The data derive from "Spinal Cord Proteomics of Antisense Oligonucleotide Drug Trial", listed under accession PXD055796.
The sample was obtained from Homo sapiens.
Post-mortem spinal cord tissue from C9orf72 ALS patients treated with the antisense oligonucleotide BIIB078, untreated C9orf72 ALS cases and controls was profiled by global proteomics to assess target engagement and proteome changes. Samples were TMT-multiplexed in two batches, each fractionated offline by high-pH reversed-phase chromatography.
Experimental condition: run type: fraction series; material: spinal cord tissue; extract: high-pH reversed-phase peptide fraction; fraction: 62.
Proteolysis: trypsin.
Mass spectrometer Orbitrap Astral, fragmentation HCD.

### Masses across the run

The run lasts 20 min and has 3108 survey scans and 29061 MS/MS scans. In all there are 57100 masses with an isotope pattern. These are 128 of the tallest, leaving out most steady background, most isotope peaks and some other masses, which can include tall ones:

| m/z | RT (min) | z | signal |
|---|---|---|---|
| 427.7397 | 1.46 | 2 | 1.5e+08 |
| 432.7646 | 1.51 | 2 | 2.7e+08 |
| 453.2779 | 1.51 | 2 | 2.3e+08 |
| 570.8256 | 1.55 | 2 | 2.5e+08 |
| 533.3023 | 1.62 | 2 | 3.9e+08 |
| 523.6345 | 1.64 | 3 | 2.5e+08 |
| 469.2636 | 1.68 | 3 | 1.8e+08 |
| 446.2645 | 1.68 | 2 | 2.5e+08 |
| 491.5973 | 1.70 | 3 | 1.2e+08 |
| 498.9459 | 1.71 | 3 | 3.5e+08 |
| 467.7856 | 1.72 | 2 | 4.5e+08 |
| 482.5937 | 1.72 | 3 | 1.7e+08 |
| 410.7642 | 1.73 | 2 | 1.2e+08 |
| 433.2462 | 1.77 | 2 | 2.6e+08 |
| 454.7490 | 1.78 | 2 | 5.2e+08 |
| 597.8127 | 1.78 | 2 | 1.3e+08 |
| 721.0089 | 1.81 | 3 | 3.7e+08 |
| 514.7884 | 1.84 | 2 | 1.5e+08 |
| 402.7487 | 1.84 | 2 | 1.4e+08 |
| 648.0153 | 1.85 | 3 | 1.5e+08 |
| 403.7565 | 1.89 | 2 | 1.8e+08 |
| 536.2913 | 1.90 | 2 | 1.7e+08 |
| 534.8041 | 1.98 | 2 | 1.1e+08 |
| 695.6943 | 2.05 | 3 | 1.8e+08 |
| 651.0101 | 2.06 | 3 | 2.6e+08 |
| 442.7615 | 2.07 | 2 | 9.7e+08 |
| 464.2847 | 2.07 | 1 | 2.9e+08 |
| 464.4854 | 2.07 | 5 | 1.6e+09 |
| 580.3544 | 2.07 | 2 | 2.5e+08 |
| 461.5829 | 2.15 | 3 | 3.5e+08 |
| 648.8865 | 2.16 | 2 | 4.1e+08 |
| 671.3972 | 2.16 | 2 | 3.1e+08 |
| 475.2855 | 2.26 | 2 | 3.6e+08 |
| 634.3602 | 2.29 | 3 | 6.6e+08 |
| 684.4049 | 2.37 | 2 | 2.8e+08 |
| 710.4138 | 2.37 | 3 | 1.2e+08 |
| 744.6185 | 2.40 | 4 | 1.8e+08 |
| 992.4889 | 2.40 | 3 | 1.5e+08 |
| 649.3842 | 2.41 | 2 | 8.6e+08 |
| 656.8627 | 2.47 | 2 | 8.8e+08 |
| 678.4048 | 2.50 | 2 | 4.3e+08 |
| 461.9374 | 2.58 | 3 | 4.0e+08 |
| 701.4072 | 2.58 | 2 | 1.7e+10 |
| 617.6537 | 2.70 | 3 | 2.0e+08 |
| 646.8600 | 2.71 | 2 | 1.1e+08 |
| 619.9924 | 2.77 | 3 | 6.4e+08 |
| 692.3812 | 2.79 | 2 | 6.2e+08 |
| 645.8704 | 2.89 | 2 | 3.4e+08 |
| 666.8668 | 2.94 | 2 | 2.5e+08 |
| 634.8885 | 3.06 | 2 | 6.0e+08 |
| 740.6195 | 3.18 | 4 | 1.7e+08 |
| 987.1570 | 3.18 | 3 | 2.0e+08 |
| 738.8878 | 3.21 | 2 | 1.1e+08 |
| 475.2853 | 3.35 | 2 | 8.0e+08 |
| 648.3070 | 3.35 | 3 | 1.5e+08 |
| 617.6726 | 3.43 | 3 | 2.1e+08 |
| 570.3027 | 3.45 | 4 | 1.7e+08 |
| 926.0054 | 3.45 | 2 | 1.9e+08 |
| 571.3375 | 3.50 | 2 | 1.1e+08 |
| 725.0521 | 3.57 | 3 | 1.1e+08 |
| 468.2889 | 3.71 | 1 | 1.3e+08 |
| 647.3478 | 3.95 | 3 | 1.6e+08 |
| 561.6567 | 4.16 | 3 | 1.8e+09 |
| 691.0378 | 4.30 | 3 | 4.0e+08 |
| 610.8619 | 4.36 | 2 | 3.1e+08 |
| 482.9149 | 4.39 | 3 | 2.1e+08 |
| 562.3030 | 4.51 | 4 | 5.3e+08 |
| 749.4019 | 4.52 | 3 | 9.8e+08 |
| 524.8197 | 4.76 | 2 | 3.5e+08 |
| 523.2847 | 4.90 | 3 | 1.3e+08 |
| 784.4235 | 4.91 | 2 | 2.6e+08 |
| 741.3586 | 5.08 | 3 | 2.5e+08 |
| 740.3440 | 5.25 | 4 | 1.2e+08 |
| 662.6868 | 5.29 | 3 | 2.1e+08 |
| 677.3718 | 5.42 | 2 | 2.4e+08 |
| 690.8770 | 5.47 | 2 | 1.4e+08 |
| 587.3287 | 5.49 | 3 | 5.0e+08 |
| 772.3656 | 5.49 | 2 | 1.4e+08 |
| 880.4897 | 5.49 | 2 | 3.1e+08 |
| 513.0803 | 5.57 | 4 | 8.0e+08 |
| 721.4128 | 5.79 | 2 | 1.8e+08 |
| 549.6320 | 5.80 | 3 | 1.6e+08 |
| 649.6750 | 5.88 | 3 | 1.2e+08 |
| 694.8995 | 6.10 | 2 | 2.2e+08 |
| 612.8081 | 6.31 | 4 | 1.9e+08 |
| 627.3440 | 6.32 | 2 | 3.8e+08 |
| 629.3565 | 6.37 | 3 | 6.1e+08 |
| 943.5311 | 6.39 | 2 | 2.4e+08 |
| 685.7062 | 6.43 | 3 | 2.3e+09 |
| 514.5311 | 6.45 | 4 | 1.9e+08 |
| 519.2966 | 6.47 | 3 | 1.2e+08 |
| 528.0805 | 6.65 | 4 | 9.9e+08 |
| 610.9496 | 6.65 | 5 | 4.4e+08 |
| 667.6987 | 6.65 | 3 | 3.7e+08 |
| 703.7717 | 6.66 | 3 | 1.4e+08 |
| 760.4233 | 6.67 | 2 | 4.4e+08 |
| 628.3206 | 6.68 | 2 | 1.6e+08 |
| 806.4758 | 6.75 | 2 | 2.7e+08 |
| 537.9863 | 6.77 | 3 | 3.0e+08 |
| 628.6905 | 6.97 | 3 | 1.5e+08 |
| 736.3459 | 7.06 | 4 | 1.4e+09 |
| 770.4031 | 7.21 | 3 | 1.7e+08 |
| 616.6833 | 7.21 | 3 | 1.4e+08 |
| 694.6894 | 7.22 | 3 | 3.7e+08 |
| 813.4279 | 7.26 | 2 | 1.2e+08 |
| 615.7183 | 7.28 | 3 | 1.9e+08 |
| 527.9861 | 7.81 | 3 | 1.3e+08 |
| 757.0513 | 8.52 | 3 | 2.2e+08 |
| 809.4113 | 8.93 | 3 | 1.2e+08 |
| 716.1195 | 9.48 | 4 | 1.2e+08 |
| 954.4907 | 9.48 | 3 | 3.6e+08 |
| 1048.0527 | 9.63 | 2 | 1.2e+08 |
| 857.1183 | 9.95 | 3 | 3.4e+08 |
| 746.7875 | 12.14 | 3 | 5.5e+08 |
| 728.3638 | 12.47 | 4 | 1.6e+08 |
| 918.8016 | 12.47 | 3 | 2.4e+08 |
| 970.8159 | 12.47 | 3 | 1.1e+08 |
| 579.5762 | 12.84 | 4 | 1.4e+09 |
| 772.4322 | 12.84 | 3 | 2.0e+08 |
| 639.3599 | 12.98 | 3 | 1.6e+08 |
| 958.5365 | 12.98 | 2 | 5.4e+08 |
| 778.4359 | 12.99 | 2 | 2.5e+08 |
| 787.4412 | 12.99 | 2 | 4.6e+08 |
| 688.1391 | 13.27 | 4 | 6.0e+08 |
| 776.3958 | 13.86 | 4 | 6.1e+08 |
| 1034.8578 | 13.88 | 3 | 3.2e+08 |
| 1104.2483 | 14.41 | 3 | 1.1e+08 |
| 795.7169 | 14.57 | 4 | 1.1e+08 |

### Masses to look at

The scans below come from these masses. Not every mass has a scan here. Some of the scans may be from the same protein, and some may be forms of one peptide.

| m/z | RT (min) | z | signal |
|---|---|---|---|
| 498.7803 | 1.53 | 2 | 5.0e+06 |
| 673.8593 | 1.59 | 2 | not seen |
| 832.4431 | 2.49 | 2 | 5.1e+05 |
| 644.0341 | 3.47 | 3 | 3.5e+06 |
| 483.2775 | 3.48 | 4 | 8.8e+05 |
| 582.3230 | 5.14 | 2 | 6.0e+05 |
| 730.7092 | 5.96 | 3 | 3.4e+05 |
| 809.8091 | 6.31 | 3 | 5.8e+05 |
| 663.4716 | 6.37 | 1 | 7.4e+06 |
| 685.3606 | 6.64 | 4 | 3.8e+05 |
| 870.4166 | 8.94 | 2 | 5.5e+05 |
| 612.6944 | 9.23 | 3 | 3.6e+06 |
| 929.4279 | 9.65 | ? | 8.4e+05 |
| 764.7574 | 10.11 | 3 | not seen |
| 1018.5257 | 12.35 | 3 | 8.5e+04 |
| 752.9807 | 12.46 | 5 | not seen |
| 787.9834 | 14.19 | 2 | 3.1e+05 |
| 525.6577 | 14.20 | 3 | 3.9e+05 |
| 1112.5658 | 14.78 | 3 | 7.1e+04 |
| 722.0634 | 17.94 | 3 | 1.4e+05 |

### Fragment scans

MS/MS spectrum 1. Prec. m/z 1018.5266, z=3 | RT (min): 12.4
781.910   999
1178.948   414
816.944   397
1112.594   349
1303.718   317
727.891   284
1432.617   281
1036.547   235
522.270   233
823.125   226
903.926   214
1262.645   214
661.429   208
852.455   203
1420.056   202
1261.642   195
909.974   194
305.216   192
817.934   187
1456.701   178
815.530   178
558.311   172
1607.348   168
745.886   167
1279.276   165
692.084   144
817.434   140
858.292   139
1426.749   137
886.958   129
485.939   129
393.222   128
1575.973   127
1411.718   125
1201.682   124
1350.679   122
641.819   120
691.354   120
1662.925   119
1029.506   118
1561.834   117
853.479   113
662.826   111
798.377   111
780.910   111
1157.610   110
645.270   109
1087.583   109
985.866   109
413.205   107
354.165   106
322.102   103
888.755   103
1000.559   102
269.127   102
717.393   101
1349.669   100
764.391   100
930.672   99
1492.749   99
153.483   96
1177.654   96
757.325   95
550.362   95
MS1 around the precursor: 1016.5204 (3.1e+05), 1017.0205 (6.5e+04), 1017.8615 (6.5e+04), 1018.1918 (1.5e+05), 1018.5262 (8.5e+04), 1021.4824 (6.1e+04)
Ions assigned: whole tag 305.216, y3+ 393.222, y4+ 522.270, b3+ 661.429, b11++ 717.393, b12++ 745.886, y6+ 764.391, b14++ 816.944, y7-H2O+ 817.434, b15++ 852.455, b16-H2O++ 886.958, y11+ 1261.642, y11+ iso1 1262.645, b13+ 1561.834
Putative peptide: (+304.21)-RLSLESEGAGEGAAASPELSALEEAFR via the M+2 peak
Estimated probability: 85%
Runners-up: something else [15%]
From: Tubulin polymerization-promoting protein (TPPP, O94811)

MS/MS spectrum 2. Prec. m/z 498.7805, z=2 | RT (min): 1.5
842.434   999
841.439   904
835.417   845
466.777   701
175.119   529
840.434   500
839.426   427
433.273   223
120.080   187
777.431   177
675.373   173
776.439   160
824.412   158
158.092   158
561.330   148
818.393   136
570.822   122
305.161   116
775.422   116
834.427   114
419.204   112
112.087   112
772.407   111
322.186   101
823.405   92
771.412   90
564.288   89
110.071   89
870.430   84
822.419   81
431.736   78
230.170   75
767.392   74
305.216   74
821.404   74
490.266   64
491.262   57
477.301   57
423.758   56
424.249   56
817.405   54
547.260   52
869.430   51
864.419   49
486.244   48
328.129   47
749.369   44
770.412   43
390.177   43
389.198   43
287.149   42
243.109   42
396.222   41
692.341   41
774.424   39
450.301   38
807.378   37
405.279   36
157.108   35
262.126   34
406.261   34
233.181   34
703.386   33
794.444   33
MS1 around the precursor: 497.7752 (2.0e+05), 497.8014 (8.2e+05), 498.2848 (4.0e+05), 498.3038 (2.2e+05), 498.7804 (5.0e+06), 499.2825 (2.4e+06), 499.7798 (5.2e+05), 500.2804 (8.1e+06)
Ions assigned: imm. R-NH3 112.087, imm. F 120.080, y1-H2O+ 157.108, y1-NH3+ 158.092, y1+ 175.119, whole tag 305.216, a2+ 405.279, b2+ 433.273, p-NH3++ 490.266, y5-NH3+ 547.260, y5+ 564.288
Putative peptide: (+304.21)-GAGFANR
Estimated probability: 50%
Runners-up: (+304.21)-GAGAFNR [20%]; something else [30%]
From: Fibrillin-2 (FBN2, P35556), if the peptide is right

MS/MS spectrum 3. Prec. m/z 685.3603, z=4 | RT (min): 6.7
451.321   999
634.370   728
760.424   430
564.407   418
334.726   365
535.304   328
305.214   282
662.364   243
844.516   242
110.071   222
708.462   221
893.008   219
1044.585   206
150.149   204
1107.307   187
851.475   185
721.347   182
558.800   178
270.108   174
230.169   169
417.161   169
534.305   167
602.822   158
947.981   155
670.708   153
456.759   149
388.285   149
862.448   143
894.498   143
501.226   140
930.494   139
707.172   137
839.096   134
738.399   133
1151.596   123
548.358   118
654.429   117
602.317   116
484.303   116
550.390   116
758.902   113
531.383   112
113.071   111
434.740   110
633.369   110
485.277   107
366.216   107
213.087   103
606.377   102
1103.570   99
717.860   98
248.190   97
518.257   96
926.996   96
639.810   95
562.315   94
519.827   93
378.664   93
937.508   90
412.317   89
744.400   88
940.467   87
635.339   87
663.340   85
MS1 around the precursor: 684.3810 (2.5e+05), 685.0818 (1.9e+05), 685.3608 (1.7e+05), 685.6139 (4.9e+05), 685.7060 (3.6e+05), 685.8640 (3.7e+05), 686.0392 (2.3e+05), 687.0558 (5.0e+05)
Ions assigned: int(GPD) 270.108, whole tag 305.214, y1+ 451.321, b2+ 535.304, y2+ 564.407, a3+ 606.377, b3+ 634.370, y10-NH3++ 639.810, y4+ 708.462, y11-NH3++ 717.860, b5+ 844.516, y15++ 947.981, b7+ 1044.585, y8+ 1151.596
Putative peptide: (+304.21)-TEVPLAEN(+0.98)QRSGPDC(+57.02)AGSLK(+304.21)
Estimated probability: 55%
Runners-up: (+304.21)-TEVPLAENQ(+0.98)RSGPDC(+57.02)AGSLK(+304.21) [25%]; something else [20%]
From: Synaptopodin-2 (SYNPO2, Q9UMS6), if the peptide is right

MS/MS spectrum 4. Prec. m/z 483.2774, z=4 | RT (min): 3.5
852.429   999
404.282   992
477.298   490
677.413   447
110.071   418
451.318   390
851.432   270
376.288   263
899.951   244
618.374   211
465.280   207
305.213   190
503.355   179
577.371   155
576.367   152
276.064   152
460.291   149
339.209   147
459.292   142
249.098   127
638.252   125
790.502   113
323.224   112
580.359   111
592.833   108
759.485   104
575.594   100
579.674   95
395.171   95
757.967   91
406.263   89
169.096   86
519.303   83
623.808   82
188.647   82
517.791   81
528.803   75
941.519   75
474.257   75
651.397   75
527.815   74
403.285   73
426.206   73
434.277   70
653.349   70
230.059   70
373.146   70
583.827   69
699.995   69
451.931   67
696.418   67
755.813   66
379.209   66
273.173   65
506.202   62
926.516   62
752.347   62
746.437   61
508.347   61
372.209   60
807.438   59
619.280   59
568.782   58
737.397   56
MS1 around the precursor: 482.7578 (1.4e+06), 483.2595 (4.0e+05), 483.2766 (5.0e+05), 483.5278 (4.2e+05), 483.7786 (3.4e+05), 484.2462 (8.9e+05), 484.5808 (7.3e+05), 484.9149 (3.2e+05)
Ions assigned: imm. H 110.071, whole tag 305.213, y3++ 339.209, a1+ 376.288, int(QHL) 379.209, b1+ 404.282, y1+ 451.318, b2+ 503.355, y6-H2O++ 519.303, y2+ 580.359, y7-H2O++ 583.827, y7++ 592.833, b3+ 618.374, y3+ 677.413, b4+ 746.437, y4+ 790.502
Putative peptide: (+304.21)-VVDQEQHLPEK(+304.21)
Estimated probability: 99%
Runners-up: none in contention
From: Intermembrane lipid transfer protein VPS13A (VPS13A, Q96RL7)

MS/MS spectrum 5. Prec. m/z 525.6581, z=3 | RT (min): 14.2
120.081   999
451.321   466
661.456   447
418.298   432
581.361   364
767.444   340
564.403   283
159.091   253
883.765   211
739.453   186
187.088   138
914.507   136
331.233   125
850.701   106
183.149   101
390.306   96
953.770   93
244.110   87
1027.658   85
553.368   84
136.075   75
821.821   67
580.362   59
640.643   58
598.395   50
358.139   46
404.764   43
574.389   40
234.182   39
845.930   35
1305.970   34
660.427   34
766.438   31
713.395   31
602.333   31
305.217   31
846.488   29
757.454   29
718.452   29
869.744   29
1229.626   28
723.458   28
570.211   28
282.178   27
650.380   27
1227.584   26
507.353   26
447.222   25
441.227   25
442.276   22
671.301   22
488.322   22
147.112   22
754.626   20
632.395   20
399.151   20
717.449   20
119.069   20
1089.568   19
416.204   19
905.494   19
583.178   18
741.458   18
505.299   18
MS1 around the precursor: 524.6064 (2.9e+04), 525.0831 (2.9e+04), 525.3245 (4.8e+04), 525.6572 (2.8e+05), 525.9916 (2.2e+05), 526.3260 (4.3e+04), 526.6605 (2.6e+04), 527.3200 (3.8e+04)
Ions assigned: imm. F 120.081, imm. Y 136.075, imm. W 159.091, y3++ 331.233, a1+ 390.306, y4++ 404.764, b1+ 418.298, y1+ 451.321, a2+ 553.368, y2+ 564.403, b2+ 581.361, y3+ 661.456, a3+ 739.453, b3+ 767.444, b4+ 914.507
Putative peptide: (+304.21)-LYWFPLK(+304.21)
Estimated probability: 99%
Runners-up: none in contention
From: Ceramide synthase 1 (CERS1, P27544)

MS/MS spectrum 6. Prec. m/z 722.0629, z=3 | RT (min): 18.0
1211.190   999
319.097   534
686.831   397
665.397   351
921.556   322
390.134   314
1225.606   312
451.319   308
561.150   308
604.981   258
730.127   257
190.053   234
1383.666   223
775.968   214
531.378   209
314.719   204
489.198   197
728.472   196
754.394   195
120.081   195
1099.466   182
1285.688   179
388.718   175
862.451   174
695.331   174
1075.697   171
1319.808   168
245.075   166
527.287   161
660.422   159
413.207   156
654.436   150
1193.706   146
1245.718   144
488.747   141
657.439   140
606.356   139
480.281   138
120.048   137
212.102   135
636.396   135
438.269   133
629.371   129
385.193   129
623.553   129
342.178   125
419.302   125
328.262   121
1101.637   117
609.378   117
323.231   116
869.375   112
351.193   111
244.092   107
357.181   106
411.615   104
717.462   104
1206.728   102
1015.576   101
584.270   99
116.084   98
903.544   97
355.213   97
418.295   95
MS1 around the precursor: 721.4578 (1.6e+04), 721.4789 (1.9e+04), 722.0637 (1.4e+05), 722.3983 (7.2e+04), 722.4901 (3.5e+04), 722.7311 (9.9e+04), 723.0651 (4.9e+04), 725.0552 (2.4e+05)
Ions assigned: b1+ 190.053, b2+ 319.097, b3+ 390.134, y1+ 451.319, b4+ 489.198, b5-H2O+ 584.270, y5-H2O+ 903.544, y5+ 921.556, y8+ 1206.728, b11-H2O+ 1225.606, y9+ 1319.808
Putative peptide: (+42.01)-M(+15.99)EAVLNELVSVEDLLK(+304.21)
Estimated probability: 99%
Runners-up: none in contention
From: Mitochondrial fission 1 protein (FIS1, Q9Y3D6)

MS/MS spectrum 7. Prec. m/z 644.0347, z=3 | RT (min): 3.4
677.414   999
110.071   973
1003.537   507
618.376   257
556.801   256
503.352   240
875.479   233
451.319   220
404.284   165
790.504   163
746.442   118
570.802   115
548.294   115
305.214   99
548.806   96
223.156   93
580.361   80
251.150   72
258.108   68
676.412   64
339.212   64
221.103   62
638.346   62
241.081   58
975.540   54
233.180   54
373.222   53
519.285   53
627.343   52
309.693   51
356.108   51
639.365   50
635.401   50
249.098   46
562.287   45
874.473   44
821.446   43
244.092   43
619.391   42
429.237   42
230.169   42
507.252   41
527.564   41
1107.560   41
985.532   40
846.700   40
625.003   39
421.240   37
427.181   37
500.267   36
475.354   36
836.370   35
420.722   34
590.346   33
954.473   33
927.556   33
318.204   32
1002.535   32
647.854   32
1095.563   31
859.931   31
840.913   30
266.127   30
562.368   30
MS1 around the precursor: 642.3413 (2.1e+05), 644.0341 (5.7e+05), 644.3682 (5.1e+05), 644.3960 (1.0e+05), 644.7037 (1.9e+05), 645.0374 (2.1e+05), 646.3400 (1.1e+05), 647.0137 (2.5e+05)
The same neutral mass as scan 4, in a different charge state and at about the same time. The peaks in common include scan 4's b2+, b3+, b4+, y1+, y2+, y3+, y3++ and y4+.
Ions assigned: imm. H 110.071, int(HL-CO) 223.156, int(DQ) 244.092, int(HL) 251.150, int(QE) 258.108, int(QH) 266.127, whole tag 305.214, y3++ 339.212, b1+ 404.284, y1+ 451.319, a2+ 475.354, b2+ 503.352, b7-NH3++ 562.287, b7++ 570.802, y2+ 580.361, b3+ 618.376, b8++ 627.343, y8-H2O++ 647.854, y3+ 677.414, b4+ 746.442, y4+ 790.504, b5+ 875.479, y5+ 927.556, a6+ 975.540, b6-H2O+ 985.532, b6+ 1003.537
Putative peptide: (+304.21)-VVDQEQHLPEK(+304.21)
Estimated probability: 99%
Runners-up: none in contention
From: Intermembrane lipid transfer protein VPS13A (VPS13A, Q96RL7)

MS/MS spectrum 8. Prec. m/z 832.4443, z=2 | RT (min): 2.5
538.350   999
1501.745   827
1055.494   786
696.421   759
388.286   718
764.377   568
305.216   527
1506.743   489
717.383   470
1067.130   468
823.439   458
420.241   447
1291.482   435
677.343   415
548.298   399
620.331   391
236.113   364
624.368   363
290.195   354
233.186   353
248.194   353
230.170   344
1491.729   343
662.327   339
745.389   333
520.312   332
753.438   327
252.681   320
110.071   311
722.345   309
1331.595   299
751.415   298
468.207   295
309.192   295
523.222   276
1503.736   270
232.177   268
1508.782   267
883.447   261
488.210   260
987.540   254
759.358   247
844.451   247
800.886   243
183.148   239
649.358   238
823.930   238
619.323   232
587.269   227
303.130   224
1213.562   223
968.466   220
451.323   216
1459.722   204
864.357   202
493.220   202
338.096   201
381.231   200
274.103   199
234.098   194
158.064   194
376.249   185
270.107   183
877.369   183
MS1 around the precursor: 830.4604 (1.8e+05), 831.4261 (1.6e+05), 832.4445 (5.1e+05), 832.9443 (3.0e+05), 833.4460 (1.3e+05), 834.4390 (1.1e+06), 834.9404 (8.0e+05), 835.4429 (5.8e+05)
Ions assigned: int(GSAS) 303.130, whole tag 305.216, b1+ 420.241, y1+ 451.323, a2+ 520.312, y2+ 538.350, b2+ 548.298, b3+ 677.343, y4+ 696.421, y5+ 753.438, b4+ 764.377, p-H2O++ 823.439, p-NH3++ 823.930, b6+ 968.466, y7+ 987.540, b7+ 1055.494, b9+ 1213.562
Putative peptide: (+304.21)-DQESFGSASK(+304.21)
Estimated probability: 99%
Runners-up: none in contention
From: Intersectin-2 (ITSN2, Q9NZM3)

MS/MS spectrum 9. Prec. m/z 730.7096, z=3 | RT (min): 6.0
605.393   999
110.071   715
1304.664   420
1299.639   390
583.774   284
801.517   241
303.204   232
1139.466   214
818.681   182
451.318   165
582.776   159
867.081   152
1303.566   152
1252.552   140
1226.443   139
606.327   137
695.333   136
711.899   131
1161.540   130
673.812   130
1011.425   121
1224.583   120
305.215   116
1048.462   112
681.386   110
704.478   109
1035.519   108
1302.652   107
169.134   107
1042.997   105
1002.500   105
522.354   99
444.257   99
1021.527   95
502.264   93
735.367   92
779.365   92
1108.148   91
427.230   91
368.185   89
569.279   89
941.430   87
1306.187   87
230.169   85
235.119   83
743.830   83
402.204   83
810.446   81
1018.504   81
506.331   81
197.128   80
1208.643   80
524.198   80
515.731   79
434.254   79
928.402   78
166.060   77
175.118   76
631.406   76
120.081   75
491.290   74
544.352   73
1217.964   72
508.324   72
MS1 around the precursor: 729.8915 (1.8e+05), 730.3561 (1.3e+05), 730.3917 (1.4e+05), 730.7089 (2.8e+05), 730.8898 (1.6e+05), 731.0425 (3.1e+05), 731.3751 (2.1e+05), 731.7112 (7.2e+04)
Ions assigned: imm. H 110.071, y3++ 303.204, whole tag 305.215, y1+ 451.318, b1+ 491.290, y3+ 605.393, b2+ 606.327, b3+ 735.367, b9++ 743.830, y5+ 801.517, b6+ 1139.466, b7+ 1252.552
Putative peptide: (+304.21)-WDEDEC(+57.02)IHPVPGK(+304.21)
Estimated probability: 99%
Runners-up: none in contention
From: Fibrillin-2 (FBN2, P35556)

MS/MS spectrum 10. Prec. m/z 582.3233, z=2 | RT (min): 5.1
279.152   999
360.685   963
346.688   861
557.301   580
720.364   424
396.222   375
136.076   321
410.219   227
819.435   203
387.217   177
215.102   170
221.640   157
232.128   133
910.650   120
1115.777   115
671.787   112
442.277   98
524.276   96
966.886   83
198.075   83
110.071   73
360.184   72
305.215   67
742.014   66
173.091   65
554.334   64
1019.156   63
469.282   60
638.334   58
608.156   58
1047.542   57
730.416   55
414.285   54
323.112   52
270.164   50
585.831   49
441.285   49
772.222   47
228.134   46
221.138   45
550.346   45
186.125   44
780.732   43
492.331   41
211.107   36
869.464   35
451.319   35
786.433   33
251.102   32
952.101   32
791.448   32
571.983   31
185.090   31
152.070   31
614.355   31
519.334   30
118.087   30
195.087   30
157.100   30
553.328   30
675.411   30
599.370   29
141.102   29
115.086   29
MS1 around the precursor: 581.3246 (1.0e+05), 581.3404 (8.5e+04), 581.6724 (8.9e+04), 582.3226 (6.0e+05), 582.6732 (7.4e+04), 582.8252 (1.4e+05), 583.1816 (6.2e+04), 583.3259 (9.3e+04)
Ions assigned: imm. H 110.071, y1+ 118.087, imm. Y 136.076, y2-NH3+ 215.102, y2+ 232.128, whole tag 305.215, b4++ 410.219, a1+ 414.285, b1+ 442.277, b2+ 557.301, b3+ 720.364, b4+ 819.435
Putative peptide: (+304.21)-HDYVLNV
Estimated probability: 99%
Runners-up: none in contention
From: Carbonic anhydrase 5B, mitochondrial (CA5B, Q9Y2D0)

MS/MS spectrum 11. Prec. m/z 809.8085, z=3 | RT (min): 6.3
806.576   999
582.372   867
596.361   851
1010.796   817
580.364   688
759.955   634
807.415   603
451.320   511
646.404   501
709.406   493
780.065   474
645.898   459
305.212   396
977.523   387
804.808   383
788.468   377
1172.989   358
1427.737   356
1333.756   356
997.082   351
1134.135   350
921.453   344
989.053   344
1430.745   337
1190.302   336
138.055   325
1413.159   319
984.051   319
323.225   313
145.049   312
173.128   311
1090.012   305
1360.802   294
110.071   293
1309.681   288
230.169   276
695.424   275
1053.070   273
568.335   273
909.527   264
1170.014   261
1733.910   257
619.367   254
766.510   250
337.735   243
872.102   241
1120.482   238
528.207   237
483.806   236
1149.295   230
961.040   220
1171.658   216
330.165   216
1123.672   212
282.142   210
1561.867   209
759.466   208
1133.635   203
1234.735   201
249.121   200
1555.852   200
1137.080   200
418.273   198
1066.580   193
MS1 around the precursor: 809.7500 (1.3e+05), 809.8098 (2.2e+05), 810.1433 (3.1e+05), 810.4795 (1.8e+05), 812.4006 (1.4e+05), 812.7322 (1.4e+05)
Ions assigned: whole tag 305.212, int(VET) 330.165, y1+ 451.320, y2+ 580.364, b5++ 596.361, b6++ 645.898, b6++ iso1 646.404, y3+ 709.406, b8++ 759.955, y5+ 909.527, b12++ 989.053, y11+ 1561.867
Putative peptide: (+304.21)-EK(+304.21)EPVVVETVEEK(+304.21)
Estimated probability: 99%
Runners-up: none in contention
From: Large ribosomal subunit protein mL50 (MRPL50, Q8N5N7)

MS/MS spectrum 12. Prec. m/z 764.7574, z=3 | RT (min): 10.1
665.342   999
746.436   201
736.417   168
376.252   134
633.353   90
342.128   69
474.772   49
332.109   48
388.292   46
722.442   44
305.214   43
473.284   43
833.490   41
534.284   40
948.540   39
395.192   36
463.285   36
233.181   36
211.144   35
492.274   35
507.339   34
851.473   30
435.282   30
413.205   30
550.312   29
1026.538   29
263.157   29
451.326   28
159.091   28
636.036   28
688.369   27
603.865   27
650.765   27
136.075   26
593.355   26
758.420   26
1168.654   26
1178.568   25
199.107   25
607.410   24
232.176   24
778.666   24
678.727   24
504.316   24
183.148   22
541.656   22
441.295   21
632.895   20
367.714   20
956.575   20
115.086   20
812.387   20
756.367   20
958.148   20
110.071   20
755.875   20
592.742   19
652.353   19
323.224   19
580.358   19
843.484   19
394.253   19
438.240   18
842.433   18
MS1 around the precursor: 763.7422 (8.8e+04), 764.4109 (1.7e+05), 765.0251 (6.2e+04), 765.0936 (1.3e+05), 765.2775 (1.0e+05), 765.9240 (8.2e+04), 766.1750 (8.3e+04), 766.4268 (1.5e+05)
Ions assigned: whole tag 305.214, y1+ 451.326, y6++ 474.772, b2+ 534.284, y3+ 607.410, b3+ 633.353, y4+ 722.442, b4+ 746.436, b5+ 843.484, y5+ 851.473, y6+ 948.540, b6+ 956.575
Putative peptide: (+304.21)-NDVLPLSN(+0.98)SVPEDVGK(+304.21)
Estimated probability: 90%
Runners-up: none in contention
From: Small glutamine-rich tetratricopeptide repeat-containing protein beta (SGTB, Q96EQ0)

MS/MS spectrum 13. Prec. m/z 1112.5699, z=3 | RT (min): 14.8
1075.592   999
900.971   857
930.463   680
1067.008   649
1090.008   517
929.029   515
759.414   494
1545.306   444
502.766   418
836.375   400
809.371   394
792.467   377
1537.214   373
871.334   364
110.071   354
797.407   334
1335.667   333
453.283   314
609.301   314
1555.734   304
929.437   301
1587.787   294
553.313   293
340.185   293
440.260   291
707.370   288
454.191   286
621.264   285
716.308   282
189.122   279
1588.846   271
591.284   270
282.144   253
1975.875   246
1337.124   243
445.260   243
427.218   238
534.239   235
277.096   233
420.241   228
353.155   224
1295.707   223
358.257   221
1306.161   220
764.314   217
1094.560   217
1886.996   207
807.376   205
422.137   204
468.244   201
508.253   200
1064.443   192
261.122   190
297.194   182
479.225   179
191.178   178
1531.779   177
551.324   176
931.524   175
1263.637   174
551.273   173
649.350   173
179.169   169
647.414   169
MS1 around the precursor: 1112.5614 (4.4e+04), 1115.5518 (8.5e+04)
Ions assigned: no assignments
Putative peptide: none found

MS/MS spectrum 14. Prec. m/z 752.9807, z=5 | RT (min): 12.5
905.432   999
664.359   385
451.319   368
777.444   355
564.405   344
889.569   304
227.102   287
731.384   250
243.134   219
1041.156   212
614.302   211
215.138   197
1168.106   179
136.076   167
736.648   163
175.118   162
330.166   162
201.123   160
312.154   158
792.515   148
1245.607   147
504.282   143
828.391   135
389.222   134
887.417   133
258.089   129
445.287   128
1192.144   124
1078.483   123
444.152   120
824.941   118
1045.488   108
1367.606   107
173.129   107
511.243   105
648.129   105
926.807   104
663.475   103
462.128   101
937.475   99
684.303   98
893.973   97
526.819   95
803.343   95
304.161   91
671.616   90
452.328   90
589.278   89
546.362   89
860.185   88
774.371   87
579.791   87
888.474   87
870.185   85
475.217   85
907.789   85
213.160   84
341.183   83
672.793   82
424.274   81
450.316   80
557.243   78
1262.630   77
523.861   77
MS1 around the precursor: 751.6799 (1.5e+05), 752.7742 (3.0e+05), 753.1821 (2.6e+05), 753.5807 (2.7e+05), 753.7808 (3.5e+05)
Ions assigned: imm. Y 136.076, int(DLT-H2O) 312.154, int(DLT) 330.166, int(PC(+57.02)AD) 444.152, y5++ 445.287, y1+ 451.319, int(C(+57.02)EGD) 462.128, y6++ 526.819, int(PC(+57.02)ADL) 557.243, y2+ 564.405, y3+ 663.475, b5+ 664.359, b6+ 777.444, y4+ 792.515, y5+ 889.569, b7+ 937.475, b11+ 1367.606
Putative peptide: (+304.21)-ASGSGLC(+57.02)EGDEVVSINGNPC(+57.02)ADLTYPEVIK(+304.21) via the M+1 peak
Estimated probability: 85%
Runners-up: something else [15%]
From: Synaptopodin-2 (SYNPO2, Q9UMS6)

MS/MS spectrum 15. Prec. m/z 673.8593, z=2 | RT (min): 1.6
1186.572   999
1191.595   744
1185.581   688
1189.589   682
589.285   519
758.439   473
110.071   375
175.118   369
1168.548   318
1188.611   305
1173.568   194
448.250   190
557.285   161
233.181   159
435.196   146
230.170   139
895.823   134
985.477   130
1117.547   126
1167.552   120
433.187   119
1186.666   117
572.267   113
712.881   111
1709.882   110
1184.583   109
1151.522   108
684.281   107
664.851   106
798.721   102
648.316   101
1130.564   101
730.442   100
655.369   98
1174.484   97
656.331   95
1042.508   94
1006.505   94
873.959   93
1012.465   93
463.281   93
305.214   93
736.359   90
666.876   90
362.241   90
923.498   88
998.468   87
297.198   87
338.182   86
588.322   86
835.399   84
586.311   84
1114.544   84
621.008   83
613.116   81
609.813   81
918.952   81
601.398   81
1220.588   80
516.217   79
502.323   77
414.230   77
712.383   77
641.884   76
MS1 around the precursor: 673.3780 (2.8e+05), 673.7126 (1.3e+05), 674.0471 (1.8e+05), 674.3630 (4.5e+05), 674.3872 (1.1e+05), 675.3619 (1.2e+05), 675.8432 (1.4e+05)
Ions assigned: imm. H 110.071, y1+ 175.118, whole tag 305.214, y2+ 338.182, b1+ 362.241, y3-NH3+ 435.196, b6++ 448.250, y4-NH3+ 572.267, y4+ 589.285, p-H2O++ 664.851, a5+ 730.442, b5+ 758.439, y8+ 985.477
Putative peptide: (+304.21)-GGPLEHNYR
Estimated probability: 99%
Runners-up: none in contention
From: Carbonic anhydrase 5B, mitochondrial (CA5B, Q9Y2D0)

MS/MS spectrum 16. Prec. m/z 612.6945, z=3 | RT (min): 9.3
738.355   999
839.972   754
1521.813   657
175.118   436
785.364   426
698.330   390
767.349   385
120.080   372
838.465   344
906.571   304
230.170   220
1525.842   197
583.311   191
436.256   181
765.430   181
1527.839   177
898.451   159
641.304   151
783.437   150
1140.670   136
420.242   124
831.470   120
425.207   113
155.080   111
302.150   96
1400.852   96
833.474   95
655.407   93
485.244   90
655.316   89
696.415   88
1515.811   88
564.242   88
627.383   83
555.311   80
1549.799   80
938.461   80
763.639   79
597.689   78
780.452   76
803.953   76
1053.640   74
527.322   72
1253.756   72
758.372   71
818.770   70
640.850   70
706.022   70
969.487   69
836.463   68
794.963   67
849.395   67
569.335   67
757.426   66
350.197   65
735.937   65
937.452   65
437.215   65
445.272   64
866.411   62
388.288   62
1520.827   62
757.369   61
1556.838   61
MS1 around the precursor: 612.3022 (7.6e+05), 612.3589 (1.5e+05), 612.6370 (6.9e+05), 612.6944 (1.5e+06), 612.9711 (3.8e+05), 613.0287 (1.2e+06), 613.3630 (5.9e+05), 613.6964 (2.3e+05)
Ions assigned: no assignments
Putative peptide: no peptide assigned

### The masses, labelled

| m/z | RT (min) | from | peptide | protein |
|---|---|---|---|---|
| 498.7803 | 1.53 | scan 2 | (+304.21)-GAGFANR (uncertain) | FBN2, if the peptide is right |
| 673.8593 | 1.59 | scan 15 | (+304.21)-GGPLEHNYR | CA5B |
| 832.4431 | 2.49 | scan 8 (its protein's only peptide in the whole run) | (+304.21)-DQESFGSASK(+304.21) | ITSN2 (rests on one peptide) |
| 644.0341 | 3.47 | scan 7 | (+304.21)-VVDQEQHLPEK(+304.21) | VPS13A |
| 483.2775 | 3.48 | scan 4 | (+304.21)-VVDQEQHLPEK(+304.21) | VPS13A |
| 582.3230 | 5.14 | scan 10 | (+304.21)-HDYVLNV | CA5B |
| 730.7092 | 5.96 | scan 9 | (+304.21)-WDEDEC(+57.02)IHPVPGK(+304.21) | FBN2 |
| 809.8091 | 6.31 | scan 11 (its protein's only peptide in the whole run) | (+304.21)-EK(+304.21)EPVVVETVEEK(+304.21) | MRPL50 (rests on one peptide) |
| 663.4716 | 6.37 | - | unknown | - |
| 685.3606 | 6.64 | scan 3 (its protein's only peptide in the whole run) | (+304.21)-TEVPLAEN(+0.98)QRSGPDC(+57.02)AGSLK(+304.21) (uncertain) | SYNPO2, if the peptide is right (rests on one peptide) |
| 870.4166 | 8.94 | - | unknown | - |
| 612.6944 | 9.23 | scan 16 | unknown | - |
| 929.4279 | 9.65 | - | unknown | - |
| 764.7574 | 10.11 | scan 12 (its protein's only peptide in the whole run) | (+304.21)-NDVLPLSN(+0.98)SVPEDVGK(+304.21) | SGTB (rests on one peptide) |
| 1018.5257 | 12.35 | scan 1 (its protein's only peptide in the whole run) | (+304.21)-RLSLESEGAGEGAAASPELSALEEAFR via the M+2 peak | TPPP (rests on one peptide) |
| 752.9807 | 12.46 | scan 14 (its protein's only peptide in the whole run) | (+304.21)-ASGSGLC(+57.02)EGDEVVSINGNPC(+57.02)ADLTYPEVIK(+304.21) via the M+1 peak | SYNPO2 (rests on one peptide) |
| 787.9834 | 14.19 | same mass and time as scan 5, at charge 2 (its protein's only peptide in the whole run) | (+304.21)-LYWFPLK(+304.21) | CERS1 (rests on one peptide) |
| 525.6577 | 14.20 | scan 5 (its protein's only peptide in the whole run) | (+304.21)-LYWFPLK(+304.21) | CERS1 (rests on one peptide) |
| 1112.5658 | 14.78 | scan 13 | unknown | - |
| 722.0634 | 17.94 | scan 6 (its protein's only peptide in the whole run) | (+42.01)-M(+15.99)EAVLNELVSVEDLLK(+304.21) | FIS1 (rests on one peptide) |

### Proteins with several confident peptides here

- Scans 10 and 15: 2 peptides of Carbonic anhydrase 5B, mitochondrial (CA5B, Q9Y2D0). These scans cover residues 117-125 and 298-304 of its 317 residues.